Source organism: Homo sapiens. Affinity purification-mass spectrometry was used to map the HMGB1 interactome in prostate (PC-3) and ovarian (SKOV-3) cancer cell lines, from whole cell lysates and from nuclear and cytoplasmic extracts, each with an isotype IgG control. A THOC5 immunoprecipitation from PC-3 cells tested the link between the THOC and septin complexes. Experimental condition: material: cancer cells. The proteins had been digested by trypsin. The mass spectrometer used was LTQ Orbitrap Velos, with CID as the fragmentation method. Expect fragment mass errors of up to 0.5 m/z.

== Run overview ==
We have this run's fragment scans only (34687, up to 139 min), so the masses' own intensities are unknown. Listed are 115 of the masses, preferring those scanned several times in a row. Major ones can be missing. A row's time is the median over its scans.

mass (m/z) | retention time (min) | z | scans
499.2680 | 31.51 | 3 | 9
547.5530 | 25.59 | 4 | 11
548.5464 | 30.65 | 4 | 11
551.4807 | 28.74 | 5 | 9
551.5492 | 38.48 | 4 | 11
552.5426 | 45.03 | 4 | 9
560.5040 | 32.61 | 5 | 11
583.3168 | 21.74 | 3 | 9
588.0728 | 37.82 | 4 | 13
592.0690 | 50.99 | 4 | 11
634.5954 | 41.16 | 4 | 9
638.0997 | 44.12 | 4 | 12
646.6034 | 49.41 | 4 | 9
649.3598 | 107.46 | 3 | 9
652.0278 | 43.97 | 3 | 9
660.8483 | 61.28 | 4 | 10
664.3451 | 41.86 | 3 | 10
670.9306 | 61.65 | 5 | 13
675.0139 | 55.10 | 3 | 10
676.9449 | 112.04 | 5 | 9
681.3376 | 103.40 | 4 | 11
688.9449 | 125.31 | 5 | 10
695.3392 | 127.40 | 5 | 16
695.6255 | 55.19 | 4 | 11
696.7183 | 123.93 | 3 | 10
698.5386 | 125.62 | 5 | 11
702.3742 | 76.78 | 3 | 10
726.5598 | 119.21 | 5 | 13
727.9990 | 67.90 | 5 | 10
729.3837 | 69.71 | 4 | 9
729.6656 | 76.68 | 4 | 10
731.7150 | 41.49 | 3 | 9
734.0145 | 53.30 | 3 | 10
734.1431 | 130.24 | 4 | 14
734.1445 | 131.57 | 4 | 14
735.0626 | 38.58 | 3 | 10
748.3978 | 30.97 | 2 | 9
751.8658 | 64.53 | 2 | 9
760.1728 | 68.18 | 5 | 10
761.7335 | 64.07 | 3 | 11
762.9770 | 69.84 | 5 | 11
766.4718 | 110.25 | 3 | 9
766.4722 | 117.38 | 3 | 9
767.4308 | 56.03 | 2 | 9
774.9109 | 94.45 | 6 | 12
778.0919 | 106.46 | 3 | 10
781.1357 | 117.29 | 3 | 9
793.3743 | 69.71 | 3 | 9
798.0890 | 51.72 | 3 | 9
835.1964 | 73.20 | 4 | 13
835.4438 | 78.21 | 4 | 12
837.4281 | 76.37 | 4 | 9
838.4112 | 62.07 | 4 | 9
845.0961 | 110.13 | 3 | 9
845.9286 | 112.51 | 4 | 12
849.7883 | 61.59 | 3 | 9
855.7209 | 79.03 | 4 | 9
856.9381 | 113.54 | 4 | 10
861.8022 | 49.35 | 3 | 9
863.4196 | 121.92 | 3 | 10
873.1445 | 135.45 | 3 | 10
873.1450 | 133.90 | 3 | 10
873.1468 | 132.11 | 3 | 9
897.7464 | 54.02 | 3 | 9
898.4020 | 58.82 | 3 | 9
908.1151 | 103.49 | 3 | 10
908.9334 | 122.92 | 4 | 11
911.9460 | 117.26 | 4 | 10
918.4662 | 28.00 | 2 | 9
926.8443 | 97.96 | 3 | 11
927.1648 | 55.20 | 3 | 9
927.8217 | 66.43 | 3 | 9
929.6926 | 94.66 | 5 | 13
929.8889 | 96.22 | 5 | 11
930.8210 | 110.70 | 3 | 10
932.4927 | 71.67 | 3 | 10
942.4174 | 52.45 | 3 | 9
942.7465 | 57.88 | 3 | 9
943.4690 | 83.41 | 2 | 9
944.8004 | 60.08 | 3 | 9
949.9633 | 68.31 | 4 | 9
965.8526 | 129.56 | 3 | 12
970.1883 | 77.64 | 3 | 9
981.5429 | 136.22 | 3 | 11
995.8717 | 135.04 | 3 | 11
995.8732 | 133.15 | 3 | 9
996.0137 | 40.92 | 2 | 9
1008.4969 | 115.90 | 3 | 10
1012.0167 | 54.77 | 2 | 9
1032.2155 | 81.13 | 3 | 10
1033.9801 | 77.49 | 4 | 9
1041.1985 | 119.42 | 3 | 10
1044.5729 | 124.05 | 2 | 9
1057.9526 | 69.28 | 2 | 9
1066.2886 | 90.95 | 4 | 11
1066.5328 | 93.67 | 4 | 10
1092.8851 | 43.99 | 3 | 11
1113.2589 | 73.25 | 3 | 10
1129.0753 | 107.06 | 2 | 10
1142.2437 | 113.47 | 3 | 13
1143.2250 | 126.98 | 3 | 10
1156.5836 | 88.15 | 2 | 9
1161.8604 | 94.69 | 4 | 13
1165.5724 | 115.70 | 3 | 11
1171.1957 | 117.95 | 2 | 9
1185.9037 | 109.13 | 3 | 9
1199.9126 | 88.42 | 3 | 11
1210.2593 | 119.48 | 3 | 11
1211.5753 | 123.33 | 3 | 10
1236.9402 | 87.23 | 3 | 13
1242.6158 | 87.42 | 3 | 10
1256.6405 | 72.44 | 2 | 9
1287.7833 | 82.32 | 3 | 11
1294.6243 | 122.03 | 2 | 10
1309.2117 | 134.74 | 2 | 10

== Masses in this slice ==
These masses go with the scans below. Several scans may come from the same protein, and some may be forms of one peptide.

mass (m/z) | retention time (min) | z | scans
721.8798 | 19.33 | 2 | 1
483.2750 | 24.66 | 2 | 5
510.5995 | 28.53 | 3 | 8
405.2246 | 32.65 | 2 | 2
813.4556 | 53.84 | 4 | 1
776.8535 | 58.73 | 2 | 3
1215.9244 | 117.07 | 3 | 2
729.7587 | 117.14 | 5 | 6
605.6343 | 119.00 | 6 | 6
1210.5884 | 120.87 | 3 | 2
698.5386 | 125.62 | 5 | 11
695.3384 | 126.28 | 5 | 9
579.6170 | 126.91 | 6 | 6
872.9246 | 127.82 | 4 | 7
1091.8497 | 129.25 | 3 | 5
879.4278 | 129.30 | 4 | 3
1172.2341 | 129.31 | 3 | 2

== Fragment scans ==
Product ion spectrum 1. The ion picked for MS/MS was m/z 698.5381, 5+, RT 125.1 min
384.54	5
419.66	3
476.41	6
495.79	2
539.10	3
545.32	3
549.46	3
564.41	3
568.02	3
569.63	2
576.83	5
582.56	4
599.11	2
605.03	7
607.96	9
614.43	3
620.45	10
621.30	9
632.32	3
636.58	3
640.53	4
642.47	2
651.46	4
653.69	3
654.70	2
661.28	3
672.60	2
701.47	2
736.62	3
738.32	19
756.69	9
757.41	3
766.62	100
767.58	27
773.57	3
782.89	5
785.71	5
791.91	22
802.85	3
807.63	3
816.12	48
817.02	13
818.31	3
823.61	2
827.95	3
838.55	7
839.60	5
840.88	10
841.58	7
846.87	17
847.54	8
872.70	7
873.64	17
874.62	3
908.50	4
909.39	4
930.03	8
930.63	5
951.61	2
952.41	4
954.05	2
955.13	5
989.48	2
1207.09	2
Ranking:
  FQSSAVM[+15.9949]ALQEACEAYLVGLFEDTNLCAIHAK (0.90)
From: Histone H3.1 (H3C1, P68431)
Peaks accounted for:
y11++	607.96
b6	620.45
y6	642.47
y13++	738.32
b14++	756.69
y14++	766.62
b15++	791.91
y15++	816.12
b8	838.55
b8 iso1	839.60
y23+++	846.87
y16++	872.70
b16++	873.64
b9	951.61

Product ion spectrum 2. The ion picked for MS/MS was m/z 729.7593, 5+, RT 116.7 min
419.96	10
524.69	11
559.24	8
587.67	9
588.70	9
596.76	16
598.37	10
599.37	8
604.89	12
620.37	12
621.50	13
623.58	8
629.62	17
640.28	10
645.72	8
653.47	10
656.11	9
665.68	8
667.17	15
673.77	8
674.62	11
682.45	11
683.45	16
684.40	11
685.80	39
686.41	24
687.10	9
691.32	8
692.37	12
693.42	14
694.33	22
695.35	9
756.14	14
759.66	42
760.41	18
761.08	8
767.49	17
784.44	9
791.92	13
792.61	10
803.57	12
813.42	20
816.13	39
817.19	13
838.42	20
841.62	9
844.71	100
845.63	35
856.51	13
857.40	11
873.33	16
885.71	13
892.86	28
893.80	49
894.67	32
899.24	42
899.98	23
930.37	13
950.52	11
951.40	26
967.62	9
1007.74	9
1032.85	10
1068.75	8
Against scan 1, the neutral mass is about 156.11 Da heavier. Recurring here: scan 1's b6, b8, b9 and b16++. Moved by the same mass, divided by the ion's charge: scan 1's y11++ to 685.80 (y12++ here), y13++ to 816.13 (y14++ here), y14++ to 844.71 (y15++ here), y15++ to 893.80 (y16++ here), y16++ to 950.52 (y17++ here).
Ranking:
  FQSSAVM[+15.9949]ALQEACEAYLVGLFEDTNLCAIHAKR (0.90)
From: Histone H3.1 (H3C1, P68431)
Peaks accounted for:
b6	620.37
y12++	685.80
y13++	759.66
b7	767.49
y14++	816.13
b8	838.42
y15++	844.71
b16++	873.33
y16++	893.80
y24+++	899.24
y17++	950.52
b9	951.40

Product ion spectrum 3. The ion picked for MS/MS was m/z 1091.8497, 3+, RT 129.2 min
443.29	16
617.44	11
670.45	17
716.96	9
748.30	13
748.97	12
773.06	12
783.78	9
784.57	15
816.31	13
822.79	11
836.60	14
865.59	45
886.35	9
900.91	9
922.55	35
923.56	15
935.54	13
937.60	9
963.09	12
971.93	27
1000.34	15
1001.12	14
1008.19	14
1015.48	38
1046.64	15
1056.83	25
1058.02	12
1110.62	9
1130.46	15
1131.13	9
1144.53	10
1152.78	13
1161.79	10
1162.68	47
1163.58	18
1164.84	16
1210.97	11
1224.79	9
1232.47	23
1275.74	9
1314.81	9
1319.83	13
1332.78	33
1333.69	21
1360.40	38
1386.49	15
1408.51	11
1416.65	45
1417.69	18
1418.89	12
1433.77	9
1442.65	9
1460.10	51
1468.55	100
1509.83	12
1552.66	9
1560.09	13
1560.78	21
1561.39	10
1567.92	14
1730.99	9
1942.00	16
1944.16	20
Ranking:
  FQSSAVMALQEACEAYLVGLFEDTNLCAIH (0.90)
From: Histone H3.1 (H3C1, P68431)
Peaks accounted for:
y4	443.29
y6	670.45
y14++	773.06
b16++	865.59
y8	886.35
b9	935.54
b18++	971.93
b19++	1000.34
y9	1015.48
b10-NH3	1046.64
b20++	1056.83
b21++	1130.46
y10-H2O	1144.53
y10	1162.68
y10 iso1	1163.58
y11	1275.74
y12	1332.78
y12 iso1	1333.69
b26++	1416.65
b29++	1560.09
b18	1942.00

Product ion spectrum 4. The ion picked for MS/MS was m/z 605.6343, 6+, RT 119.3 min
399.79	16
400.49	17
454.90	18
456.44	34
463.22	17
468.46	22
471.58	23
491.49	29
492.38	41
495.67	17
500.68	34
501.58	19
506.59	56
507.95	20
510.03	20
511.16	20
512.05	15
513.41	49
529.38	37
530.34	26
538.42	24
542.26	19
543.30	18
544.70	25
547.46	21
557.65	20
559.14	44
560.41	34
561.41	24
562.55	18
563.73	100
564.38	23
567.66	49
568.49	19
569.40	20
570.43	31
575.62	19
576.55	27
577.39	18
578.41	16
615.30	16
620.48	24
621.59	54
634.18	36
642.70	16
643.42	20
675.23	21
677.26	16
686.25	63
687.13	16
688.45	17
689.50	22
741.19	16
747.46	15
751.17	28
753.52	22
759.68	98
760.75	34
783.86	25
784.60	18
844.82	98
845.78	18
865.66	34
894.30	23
Ranking:
  FQSSAVMALQEACEAYLVGLFEDTNLCAIHAKR (0.90)
From: Histone H3.1 (H3C1, P68431)
Peaks accounted for:
y8++	456.44
y9++	513.41
y17+++	634.18
b16++	865.66

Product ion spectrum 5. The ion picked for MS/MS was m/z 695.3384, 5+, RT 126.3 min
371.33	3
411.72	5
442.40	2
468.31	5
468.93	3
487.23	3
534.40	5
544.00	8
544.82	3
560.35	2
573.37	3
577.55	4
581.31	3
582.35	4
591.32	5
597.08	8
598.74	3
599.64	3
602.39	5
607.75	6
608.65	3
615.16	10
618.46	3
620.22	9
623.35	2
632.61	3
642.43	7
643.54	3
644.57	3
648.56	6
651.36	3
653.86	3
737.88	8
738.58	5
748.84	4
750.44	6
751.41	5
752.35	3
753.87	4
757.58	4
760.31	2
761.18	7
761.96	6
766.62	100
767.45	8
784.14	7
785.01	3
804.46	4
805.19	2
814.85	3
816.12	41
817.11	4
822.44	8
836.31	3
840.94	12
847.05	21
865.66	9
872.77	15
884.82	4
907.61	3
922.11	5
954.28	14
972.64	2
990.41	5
Compared with scan 1, this peptide measures about 16.00 Da lighter. Recurring here: that scan's b6, y6, y14++, y15++, y16++ and y23+++. Shifted by that mass, divided by the ion's charge: scan 1's b8 to 822.44, b16++ to 865.66.
Ranking:
  FQSSAVMALQEACEAYLVGLFEDTNLCAIHAK (0.90)
From: Histone H3.1 (H3C1, P68431)
Peaks accounted for:
y4	468.31
b11++	597.08
b6	620.22
y6	642.43
y6 iso1	643.54
y14++	766.62
y15++	816.12
b8	822.44
y23-H2O+++	840.94
y23+++	847.05
b16++	865.66
y16++	872.77
y17++	954.28

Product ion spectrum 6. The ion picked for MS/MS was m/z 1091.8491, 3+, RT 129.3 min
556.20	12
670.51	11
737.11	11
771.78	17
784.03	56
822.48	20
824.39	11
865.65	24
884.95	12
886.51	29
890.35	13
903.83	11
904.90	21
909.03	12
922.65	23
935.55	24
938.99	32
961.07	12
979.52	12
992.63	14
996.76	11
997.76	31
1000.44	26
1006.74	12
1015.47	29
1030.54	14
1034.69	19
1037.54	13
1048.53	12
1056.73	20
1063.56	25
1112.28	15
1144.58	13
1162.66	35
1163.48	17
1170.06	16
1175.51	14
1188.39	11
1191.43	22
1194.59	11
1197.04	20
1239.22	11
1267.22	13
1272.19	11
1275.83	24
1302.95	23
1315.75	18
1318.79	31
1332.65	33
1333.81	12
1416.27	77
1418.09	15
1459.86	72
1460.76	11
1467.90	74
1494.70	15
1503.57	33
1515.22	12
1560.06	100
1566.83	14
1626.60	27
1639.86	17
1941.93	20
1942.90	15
Same precursor as scan 3 and at about the same time. Shared peaks include that scan's b26++, b29++, y6, y8, y9, y10, y11 and y12.
Ranking:
  FQSSAVMALQEACEAYLVGLFEDTNLCAIH (0.90)
From: Histone H3.1 (H3C1, P68431)
Peaks accounted for:
y5	556.20
y6	670.51
b15++	784.03
b8	822.48
b16++	865.65
y8	886.51
y16++	890.35
b9	935.55
b19++	1000.44
y9	1015.47
b20++	1056.73
b10	1063.56
y10-H2O	1144.58
y10	1162.66
y10 iso1	1163.48
y21++	1170.06
b22++	1194.59
y11	1275.83
b24++	1302.95
y12-NH3	1315.75
y24-H2O++	1318.79
y12	1332.65
y12 iso1	1333.81
b26++	1416.27
b27++	1467.90
b28++	1503.57
b29++	1560.06
b15	1566.83
b18	1941.93
b18 iso1	1942.90

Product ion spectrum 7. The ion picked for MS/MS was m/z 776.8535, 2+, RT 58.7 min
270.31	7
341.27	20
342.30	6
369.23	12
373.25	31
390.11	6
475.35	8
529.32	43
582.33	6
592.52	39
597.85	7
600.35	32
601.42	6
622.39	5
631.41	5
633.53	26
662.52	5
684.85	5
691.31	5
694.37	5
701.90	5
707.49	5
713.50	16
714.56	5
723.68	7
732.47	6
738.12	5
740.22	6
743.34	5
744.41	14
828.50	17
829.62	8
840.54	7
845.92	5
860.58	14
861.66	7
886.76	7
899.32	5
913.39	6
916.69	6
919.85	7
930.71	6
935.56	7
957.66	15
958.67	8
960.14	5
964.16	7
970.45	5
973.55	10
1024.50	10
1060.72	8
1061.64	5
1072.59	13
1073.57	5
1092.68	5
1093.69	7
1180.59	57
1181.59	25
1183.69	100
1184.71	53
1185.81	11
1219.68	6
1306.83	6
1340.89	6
Ranking:
  MDSFDEDLARPSGL (0.99)
From: Thyroid hormone receptor-associated protein 3 (THRAP3, Q9Y2W1)
Peaks accounted for:
y4	373.25
y5	529.32
y6	600.35
y6 iso1	601.42
y7	713.50
y7 iso1	714.56
y8	828.50
y8 iso1	829.62
y9	957.66
y9 iso1	958.67
b9	1024.50
y10	1072.59
y10 iso1	1073.57
b10	1180.59
b10 iso1	1181.59
y11	1219.68
y12	1306.83

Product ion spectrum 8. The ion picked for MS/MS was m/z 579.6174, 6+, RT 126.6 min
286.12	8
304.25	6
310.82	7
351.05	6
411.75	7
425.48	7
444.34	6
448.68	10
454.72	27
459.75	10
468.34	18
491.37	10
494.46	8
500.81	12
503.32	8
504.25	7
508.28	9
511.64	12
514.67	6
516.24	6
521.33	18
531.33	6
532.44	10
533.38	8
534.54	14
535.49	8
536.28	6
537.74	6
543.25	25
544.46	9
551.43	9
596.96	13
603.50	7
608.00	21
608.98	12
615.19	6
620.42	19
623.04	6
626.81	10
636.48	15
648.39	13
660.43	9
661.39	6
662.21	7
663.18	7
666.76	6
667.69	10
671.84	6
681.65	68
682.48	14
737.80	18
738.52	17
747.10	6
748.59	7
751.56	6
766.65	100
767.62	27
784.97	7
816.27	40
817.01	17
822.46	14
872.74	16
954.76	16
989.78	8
Same neutral mass as scan 5, at another charge and at about the same time. Recurring here: scan 5's b6, b8, y4, y14++, y15++ and y16++.
Ranking:
  FQSSAVMALQEACEAYLVGLFEDTNLCAIHAK (0.90)
From: Histone H3.1 (H3C1, P68431)
Peaks accounted for:
y4	468.34
b5-H2O	503.32
b5	521.33
y11++	608.00
b6	620.42
y12++	681.65
b7	751.56
y14++	766.65
y15++	816.27
b8	822.46
y16++	872.74
y18++	989.78

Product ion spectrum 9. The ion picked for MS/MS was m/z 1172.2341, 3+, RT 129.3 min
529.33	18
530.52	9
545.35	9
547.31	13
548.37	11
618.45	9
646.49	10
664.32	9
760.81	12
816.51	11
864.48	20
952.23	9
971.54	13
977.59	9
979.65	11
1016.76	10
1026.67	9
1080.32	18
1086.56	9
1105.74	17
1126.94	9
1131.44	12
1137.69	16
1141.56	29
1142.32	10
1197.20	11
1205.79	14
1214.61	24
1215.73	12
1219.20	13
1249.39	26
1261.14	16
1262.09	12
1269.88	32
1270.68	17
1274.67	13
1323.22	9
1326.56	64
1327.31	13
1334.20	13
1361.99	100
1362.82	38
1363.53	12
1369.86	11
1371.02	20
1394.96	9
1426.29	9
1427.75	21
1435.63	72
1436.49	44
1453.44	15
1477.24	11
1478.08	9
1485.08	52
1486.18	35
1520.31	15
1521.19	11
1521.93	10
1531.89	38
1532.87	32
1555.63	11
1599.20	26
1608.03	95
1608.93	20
Ranking:
  [+26.0157]-FQSSAVM[+15.9949]ALQEACEAYLVGLFEDTNLCAIHAK (0.35)
From: Histone H3.1 (H3C1, P68431), if the peptide is right
Peaks accounted for:
b5-H2O	529.33
b5	547.31
b6	646.49
b8	864.48
b9	977.59
b10 or y20++	1105.74
y22++	1205.79
y11	1214.61
y23++	1269.88
y24++	1326.56
y25++ or y12	1361.99
y26++	1435.63
y27++	1485.08
y28++	1520.31
y14	1531.89
y14 iso1	1532.87

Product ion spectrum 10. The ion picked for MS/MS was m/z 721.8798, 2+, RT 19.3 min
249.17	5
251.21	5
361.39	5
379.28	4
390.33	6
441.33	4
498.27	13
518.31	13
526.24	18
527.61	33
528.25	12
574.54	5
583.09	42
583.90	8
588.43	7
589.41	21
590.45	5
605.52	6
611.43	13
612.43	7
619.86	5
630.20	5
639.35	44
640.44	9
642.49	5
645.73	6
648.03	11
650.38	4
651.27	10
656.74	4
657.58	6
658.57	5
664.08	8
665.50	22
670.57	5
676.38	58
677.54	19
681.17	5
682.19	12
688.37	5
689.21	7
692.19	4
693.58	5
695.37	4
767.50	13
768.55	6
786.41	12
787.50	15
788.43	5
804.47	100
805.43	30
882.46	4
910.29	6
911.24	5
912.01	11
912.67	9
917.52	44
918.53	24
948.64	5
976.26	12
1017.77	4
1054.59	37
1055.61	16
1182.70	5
Ranking:
  IFQHIQSAQSQR (0.99)
From: Thyroid hormone receptor-associated protein 3 (THRAP3, Q9Y2W1)
Peaks accounted for:
a3	361.39
y3	390.33
a4	498.27
y4	518.31
b4	526.24
b9++ or y9++	527.61
y5	589.41
y5 iso1	590.45
a5	611.43
b5	639.35
b5 iso1	640.44
y11++	665.50
y6	676.38
y6 iso1	677.54
b6	767.50
b6 iso1	768.55
y7-H2O	786.41
y7-NH3	787.50
y7-NH3 iso1	788.43
y7	804.47
y7 iso1	805.43
y8	917.52
y8 iso1	918.53
y9	1054.59
y9 iso1	1055.61
y10	1182.70

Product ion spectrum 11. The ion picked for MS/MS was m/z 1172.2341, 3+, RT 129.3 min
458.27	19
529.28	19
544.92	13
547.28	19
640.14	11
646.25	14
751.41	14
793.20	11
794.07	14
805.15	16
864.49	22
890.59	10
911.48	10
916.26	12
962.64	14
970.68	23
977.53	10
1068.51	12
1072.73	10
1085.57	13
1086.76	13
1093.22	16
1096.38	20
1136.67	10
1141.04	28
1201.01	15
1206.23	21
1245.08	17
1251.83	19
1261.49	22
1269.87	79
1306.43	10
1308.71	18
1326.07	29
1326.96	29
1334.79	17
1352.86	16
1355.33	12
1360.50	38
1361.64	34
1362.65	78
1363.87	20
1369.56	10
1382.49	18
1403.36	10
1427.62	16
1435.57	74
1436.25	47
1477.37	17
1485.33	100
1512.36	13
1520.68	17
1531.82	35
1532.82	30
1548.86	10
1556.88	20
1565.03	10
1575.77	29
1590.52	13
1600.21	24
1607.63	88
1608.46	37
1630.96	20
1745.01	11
Ranking:
  [+26.0157]-FQSSAVM[+15.9949]ALQEACEAYLVGLFEDTNLCAIHAK (0.35)
From: Histone H3.1 (H3C1, P68431), if the peptide is right
Peaks accounted for:
b4-H2O	458.27
b5-H2O	529.28
b5	547.28
b6	646.25
b8	864.49
y9	970.68
b9	977.53
y10-NH3 or b20-H2O++	1068.51
y10	1085.57
y21++	1141.04
y23++	1269.87
y24++	1326.07
y25-H2O++	1352.86
y26++	1435.57
b14-NH3 or y28++	1520.68
y14	1531.82
y14 iso1	1532.82
y30++	1607.63
y15	1630.96

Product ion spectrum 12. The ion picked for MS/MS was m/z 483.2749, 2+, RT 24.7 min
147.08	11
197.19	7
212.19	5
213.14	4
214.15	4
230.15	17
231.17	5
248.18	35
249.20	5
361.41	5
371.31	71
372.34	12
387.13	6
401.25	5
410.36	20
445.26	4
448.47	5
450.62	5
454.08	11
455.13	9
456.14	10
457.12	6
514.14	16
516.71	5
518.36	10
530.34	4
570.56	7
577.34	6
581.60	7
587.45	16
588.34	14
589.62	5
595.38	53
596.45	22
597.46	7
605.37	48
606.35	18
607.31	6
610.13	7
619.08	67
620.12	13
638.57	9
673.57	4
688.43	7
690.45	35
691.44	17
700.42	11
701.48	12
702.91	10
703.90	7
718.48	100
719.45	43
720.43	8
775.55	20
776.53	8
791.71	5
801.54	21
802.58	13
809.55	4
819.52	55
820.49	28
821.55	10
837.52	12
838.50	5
Ranking:
  RVDFSITK (0.99)
From: Transformer-2 protein homolog beta (TRA2B, P62995)
Peaks accounted for:
y1	147.08
y2-H2O	230.15
y2	248.18
y3	361.41
b3	371.31
b3 iso1	372.34
b7++	410.36
y4	448.47
b4	518.36
b5-H2O	587.45
y5	595.38
y5 iso1	596.45
b5	605.37
b5 iso1	606.35
b6-H2O	700.42
b6-NH3	701.48
b6	718.48
b6 iso1	719.45
b7-H2O	801.54
b7-H2O iso1	802.58
y7	809.55
b7	819.52
b7 iso1	820.49

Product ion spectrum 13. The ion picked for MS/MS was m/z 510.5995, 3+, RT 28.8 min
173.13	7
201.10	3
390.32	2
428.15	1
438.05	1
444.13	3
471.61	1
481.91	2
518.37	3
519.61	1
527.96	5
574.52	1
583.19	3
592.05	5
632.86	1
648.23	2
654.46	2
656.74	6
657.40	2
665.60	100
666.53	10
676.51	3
Compared with scan 10, the neutral mass is about 87.03 Da heavier. Recurring here: scan 10's y3, y4, y6 and y11++.
Ranking:
  SIFQHIQSAQSQR (0.99)
From: Thyroid hormone receptor-associated protein 3 (THRAP3, Q9Y2W1)
Peaks accounted for:
a2	173.13
b2	201.10
y3	390.32
y11+++	444.13
y4	518.37
y9++	527.96
y10++	592.05
y11++	665.60
y6	676.51

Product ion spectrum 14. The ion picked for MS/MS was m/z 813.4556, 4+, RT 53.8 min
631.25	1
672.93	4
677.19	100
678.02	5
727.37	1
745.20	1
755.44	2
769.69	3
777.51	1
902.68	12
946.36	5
Ranking:
  ALYREVTLENYSHLVSLGILHSKPELIR (0.60)
From: Zinc finger protein 337 (ZNF337, Q9Y3M9), if the peptide is right
Peaks accounted for:
b11++	677.19
b8	946.36

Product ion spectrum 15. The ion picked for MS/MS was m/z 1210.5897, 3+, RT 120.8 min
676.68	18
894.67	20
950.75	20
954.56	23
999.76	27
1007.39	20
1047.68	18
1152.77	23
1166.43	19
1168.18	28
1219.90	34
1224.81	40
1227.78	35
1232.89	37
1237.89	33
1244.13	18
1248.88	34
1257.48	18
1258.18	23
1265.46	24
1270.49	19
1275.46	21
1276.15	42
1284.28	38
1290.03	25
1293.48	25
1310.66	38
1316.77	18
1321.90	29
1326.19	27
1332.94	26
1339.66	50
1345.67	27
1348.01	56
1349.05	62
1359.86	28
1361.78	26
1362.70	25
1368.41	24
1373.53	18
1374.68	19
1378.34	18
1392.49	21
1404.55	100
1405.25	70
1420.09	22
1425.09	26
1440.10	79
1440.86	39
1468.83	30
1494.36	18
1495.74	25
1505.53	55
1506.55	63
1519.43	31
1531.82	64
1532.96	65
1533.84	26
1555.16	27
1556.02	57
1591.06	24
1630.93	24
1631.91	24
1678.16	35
Ranking:
  FQSSAVMALQEACEAYLVGLFEDTN[+0.9840]LCAIHAKR (0.70)
From: Histone H3.1 (H3C1, P68431), if the peptide is right
Peaks accounted for:
y16++	894.67
b20-H2O++	1047.68
b32+++	1152.77
y22++	1219.90
y23++	1284.28
y24++	1348.01
y25++	1404.55
y26++	1440.10
b14	1495.74
y27++	1505.53
y28++	1555.16
y29++	1591.06
y31++	1678.16

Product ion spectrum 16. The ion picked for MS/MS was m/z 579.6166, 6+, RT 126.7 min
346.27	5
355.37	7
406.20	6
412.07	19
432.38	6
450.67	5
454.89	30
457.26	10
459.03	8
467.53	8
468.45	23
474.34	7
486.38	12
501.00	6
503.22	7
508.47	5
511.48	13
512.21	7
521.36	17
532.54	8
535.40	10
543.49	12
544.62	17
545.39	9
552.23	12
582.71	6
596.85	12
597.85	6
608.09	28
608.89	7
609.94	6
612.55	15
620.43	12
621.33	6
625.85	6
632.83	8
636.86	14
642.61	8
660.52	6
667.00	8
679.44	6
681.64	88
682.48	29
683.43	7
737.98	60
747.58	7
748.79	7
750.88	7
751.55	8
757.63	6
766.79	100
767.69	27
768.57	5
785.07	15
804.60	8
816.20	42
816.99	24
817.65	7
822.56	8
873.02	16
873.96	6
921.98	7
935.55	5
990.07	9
The same neutral mass as scan 5, at another charge and at about the same time. The peaks in common include scan 5's b6, b8, y4, y6, y14++ and y15++.
Ranking:
  FQSSAVMALQEACEAYLVGLFEDTNLCAIHAK (0.90)
From: Histone H3.1 (H3C1, P68431)
Peaks accounted for:
b3-NH3	346.27
y3	355.37
b4-H2O	432.38
y4	468.45
b5	521.36
y10++	543.49
y11++	608.09
b6	620.43
b6 iso1	621.33
y6	642.61
y12++	681.64
b7	751.55
y14++	766.79
y15++	816.20
b8	822.56
b9	935.55

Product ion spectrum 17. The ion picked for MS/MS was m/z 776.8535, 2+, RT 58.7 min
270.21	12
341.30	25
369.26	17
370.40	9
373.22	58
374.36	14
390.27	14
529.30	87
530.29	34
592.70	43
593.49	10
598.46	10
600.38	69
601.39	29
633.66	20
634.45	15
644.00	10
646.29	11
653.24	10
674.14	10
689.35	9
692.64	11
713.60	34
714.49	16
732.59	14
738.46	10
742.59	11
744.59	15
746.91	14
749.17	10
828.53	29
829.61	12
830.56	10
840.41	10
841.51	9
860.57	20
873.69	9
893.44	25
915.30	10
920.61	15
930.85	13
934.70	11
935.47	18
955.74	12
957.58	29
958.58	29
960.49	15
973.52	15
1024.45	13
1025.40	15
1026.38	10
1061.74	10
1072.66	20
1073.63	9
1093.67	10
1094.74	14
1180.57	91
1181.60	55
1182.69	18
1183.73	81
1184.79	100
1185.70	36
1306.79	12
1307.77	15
The same precursor as scan 7 and at about the same time. Shared peaks include scan 7's y4, y5, y6, y7, y8, y9, y10 and y12.
Ranking:
  MDSFDEDLARPSGL (0.99)
From: Thyroid hormone receptor-associated protein 3 (THRAP3, Q9Y2W1)
Peaks accounted for:
y4	373.22
y4 iso1	374.36
y5	529.30
y5 iso1	530.29
y6	600.38
y6 iso1	601.39
y7	713.60
y7 iso1	714.49
y8	828.53
y8 iso1	829.61
b7	840.41
b8-H2O	935.47
y9	957.58
b9	1024.45
y10	1072.66
y10 iso1	1073.63
b10	1180.57
b10 iso1	1181.60
y12	1306.79

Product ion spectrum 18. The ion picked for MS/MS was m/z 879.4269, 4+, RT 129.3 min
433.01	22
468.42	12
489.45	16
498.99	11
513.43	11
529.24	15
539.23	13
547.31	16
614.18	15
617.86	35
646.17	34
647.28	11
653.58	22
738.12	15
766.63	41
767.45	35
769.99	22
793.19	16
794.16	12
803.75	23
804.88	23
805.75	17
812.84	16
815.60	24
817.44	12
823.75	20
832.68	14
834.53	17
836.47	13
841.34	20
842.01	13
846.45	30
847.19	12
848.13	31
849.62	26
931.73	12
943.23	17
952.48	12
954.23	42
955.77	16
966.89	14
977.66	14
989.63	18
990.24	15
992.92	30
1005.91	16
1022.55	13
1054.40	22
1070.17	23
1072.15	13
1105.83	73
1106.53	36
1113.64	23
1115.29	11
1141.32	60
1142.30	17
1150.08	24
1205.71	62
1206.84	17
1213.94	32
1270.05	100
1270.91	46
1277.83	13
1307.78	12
Ranking:
  [+26.0157]-FQSSAVM[+15.9949]ALQEACEAYLVGLFEDTNLCAIHAK (0.35)
From: Histone H3.1 (H3C1, P68431), if the peptide is right
Peaks accounted for:
y4	468.42
b5-H2O	529.24
y5	539.23
b5	547.31
b6	646.17
b6 iso1	647.28
y14++	766.63
b7	793.19
b8-H2O	846.45
b17++	943.23
y9-H2O	952.48
y17++	954.23
b9	977.66
y18++	989.63
y19++	1054.40
y20++	1105.83
y21++	1141.32
y22++	1205.71
y23++	1270.05

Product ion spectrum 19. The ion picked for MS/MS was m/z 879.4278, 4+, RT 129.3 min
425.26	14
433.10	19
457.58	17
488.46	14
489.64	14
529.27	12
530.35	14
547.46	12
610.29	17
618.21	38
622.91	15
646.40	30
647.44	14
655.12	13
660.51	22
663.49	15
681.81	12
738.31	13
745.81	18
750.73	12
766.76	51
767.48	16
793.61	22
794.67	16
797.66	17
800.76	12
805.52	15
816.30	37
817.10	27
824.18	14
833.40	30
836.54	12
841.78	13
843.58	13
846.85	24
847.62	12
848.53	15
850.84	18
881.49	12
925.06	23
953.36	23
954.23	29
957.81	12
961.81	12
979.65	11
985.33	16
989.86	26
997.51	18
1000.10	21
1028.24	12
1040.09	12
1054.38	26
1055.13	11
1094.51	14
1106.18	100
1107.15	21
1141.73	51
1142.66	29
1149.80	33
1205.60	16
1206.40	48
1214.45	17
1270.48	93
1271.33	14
Ranking:
  [+26.0157]-FQSSAVM[+15.9949]ALQEACEAYLVGLFEDTNLCAIHAK (0.35)
From: Histone H3.1 (H3C1, P68431), if the peptide is right
Peaks accounted for:
b5-H2O	529.27
b6	646.40
b6 iso1	647.44
y14++	766.76
y15++	816.30
y17++	954.23
y18++	989.86
y19++	1054.38
y22++	1205.60
y11	1214.45

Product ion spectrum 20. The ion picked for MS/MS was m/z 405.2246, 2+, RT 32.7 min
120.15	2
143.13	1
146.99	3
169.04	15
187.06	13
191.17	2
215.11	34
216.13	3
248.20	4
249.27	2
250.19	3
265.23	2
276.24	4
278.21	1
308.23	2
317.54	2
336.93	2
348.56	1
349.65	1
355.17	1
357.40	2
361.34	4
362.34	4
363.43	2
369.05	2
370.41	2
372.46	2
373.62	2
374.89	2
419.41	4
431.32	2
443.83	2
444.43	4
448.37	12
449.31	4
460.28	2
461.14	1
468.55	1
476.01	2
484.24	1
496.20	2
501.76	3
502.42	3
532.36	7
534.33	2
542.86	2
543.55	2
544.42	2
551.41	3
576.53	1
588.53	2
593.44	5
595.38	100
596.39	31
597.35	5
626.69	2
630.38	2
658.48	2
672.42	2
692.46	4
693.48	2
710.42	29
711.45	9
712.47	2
Relative to scan 12, this peptide measures about 156.10 Da lighter. Shared peaks include that scan's y1, y2, y3, y4 and y5. Moved by the same mass: that scan's b3 to 215.11 (b2 here), b4 to 362.34 (b3 here).
Ranking:
  VDFSITK (0.99)
From: Transformer-2 protein homolog beta (TRA2B, P62995)
Peaks accounted for:
y1	146.99
a2	187.06
b2	215.11
y2	248.20
y3	361.34
b3	362.34
y4	448.37
a5	534.33
b5-H2O	544.42
y5	595.38
y5 iso1	596.39
y6-H2O	692.46
y6-H2O iso1	693.48
y6	710.42
y6 iso1	711.45

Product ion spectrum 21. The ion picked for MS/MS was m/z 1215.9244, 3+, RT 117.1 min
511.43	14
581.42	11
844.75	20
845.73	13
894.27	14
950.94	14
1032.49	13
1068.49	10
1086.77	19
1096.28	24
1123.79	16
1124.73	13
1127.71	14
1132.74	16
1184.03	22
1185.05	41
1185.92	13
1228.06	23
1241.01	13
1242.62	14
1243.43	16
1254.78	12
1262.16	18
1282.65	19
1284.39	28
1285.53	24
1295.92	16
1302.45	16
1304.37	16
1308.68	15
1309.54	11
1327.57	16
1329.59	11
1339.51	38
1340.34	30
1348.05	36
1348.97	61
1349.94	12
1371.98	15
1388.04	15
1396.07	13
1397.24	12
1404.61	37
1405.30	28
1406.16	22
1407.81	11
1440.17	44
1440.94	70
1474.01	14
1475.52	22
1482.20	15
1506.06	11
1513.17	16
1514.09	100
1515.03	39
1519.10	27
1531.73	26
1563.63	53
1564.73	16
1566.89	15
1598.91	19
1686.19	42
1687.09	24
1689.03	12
Ranking:
  FQSSAVM[+15.9949]ALQEACEAYLVGLFEDTN[+0.9840]LCAIHAKR (0.75)
From: Histone H3.1 (H3C1, P68431), if the peptide is right
Peaks accounted for:
y4	511.43
y17++	950.94
y18++	1032.49
y19++	1068.49
y10	1127.71
y20++	1132.74
y21++	1184.03
y11	1242.62
y23++	1284.39
y24++	1348.05
y25++	1404.61
y26++	1440.17
y27++	1514.09
y28++	1563.63
y29++	1598.91
y31++	1686.19
y15	1689.03

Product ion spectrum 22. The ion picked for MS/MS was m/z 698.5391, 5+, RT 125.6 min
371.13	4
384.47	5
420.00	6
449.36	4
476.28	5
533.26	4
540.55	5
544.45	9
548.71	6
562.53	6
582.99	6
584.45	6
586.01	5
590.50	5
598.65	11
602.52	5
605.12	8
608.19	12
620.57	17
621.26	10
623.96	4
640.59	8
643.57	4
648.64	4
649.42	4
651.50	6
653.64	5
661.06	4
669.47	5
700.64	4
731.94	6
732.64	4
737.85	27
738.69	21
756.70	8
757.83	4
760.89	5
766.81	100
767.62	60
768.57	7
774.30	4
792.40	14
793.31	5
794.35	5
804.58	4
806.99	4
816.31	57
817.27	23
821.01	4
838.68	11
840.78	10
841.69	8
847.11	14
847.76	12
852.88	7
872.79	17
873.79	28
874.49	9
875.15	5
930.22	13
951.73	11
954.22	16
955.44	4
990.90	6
Same precursor as scan 1. The peaks in common include that scan's b8, b9, b16++, y11++, y14++, y15++, y16++ and y23+++.
Ranking:
  FQSSAVM[+15.9949]ALQEACEAYLVGLFEDTNLCAIHAK (0.90)
From: Histone H3.1 (H3C1, P68431)
Peaks accounted for:
b6-H2O	602.52
b11++	605.12
y11++	608.19
b6	620.57
y14++	766.81
y15++	816.31
b8	838.68
y23+++	847.11
y16++	872.79
b16++	873.79
b17++	930.22
b9	951.73
y17++	954.22

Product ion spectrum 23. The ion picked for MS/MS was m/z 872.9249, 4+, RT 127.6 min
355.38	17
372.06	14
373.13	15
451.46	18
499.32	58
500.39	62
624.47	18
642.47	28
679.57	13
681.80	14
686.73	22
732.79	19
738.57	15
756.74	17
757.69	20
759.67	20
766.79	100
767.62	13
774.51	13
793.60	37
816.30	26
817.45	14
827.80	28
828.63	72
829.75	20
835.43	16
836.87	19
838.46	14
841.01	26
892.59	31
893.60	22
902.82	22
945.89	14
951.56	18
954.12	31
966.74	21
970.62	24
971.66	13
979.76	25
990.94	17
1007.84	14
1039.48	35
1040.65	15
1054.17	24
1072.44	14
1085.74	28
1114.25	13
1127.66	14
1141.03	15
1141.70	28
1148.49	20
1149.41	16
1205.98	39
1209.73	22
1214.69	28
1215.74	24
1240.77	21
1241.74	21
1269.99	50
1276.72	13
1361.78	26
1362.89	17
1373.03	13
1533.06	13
The same neutral mass as scan 22, in a different charge state, but 2 min later. Shared peaks include that scan's b8, b9, y14++ and y17++.
Ranking:
  FQSSAVM[+15.9949]ALQEACEAYLVGLFEDTNLCAIHAK (0.90)
From: Histone H3.1 (H3C1, P68431)
Peaks accounted for:
y3	355.38
y6-H2O	624.47
y6	642.47
y14++	766.79
b8	838.46
b9	951.56
y17++	954.12
y9	970.62
y9 iso1	971.66
b18++	979.76
y19++	1054.17
y10	1085.74
y21++	1141.03
y22++	1205.98
y11	1214.69
y11 iso1	1215.74
y23++	1269.99
y12	1361.78
y12 iso1	1362.89

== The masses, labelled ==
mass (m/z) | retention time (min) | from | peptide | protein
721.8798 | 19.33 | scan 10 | IFQHIQSAQSQR | THRAP3
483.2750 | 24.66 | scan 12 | RVDFSITK | TRA2B
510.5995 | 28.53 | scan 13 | SIFQHIQSAQSQR | THRAP3
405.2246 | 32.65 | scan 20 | VDFSITK | TRA2B
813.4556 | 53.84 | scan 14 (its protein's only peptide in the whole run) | ALYREVTLENYSHLVSLGILHSKPELIR (uncertain) | ZNF337, if the peptide is right (rests on one peptide)
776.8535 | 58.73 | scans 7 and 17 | MDSFDEDLARPSGL | THRAP3
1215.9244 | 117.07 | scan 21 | FQSSAVM[+15.9949]ALQEACEAYLVGLFEDTN[+0.9840]LCAIHAKR (uncertain) | H3C1, if the peptide is right
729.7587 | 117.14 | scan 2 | FQSSAVM[+15.9949]ALQEACEAYLVGLFEDTNLCAIHAKR | H3C1
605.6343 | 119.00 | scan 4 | FQSSAVMALQEACEAYLVGLFEDTNLCAIHAKR | H3C1
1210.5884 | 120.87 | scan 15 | FQSSAVMALQEACEAYLVGLFEDTN[+0.9840]LCAIHAKR (uncertain) | H3C1, if the peptide is right
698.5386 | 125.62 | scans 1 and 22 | FQSSAVM[+15.9949]ALQEACEAYLVGLFEDTNLCAIHAK | H3C1
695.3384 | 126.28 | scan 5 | FQSSAVMALQEACEAYLVGLFEDTNLCAIHAK | H3C1
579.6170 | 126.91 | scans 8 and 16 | FQSSAVMALQEACEAYLVGLFEDTNLCAIHAK | H3C1
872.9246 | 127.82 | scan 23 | FQSSAVM[+15.9949]ALQEACEAYLVGLFEDTNLCAIHAK | H3C1
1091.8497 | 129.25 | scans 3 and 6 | FQSSAVMALQEACEAYLVGLFEDTNLCAIH | H3C1
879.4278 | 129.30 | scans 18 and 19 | [+26.0157]-FQSSAVM[+15.9949]ALQEACEAYLVGLFEDTNLCAIHAK (only a guess) | H3C1, if the peptide is right
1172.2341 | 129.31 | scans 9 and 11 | [+26.0157]-FQSSAVM[+15.9949]ALQEACEAYLVGLFEDTNLCAIHAK (only a guess) | H3C1, if the peptide is right

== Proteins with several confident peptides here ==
- Scans 1, 2, 3, 4, 5, 6, 8, 16, 22 and 23: 3 peptides of Histone H3.1 (H3C1, P68431). These scans cover residues 85-117 of its 136 residues. Scans 9, 11, 15, 18, 19 and 21 may belong here too.
- Scans 7, 10, 13 and 17: 3 peptides of Thyroid hormone receptor-associated protein 3 (THRAP3, Q9Y2W1). These scans cover residues 573-586 and 609-621 of its 955 residues.
- Scans 12 and 20: 2 peptides of Transformer-2 protein homolog beta (TRA2B, P62995). These scans cover residues 190-197 of its 288 residues.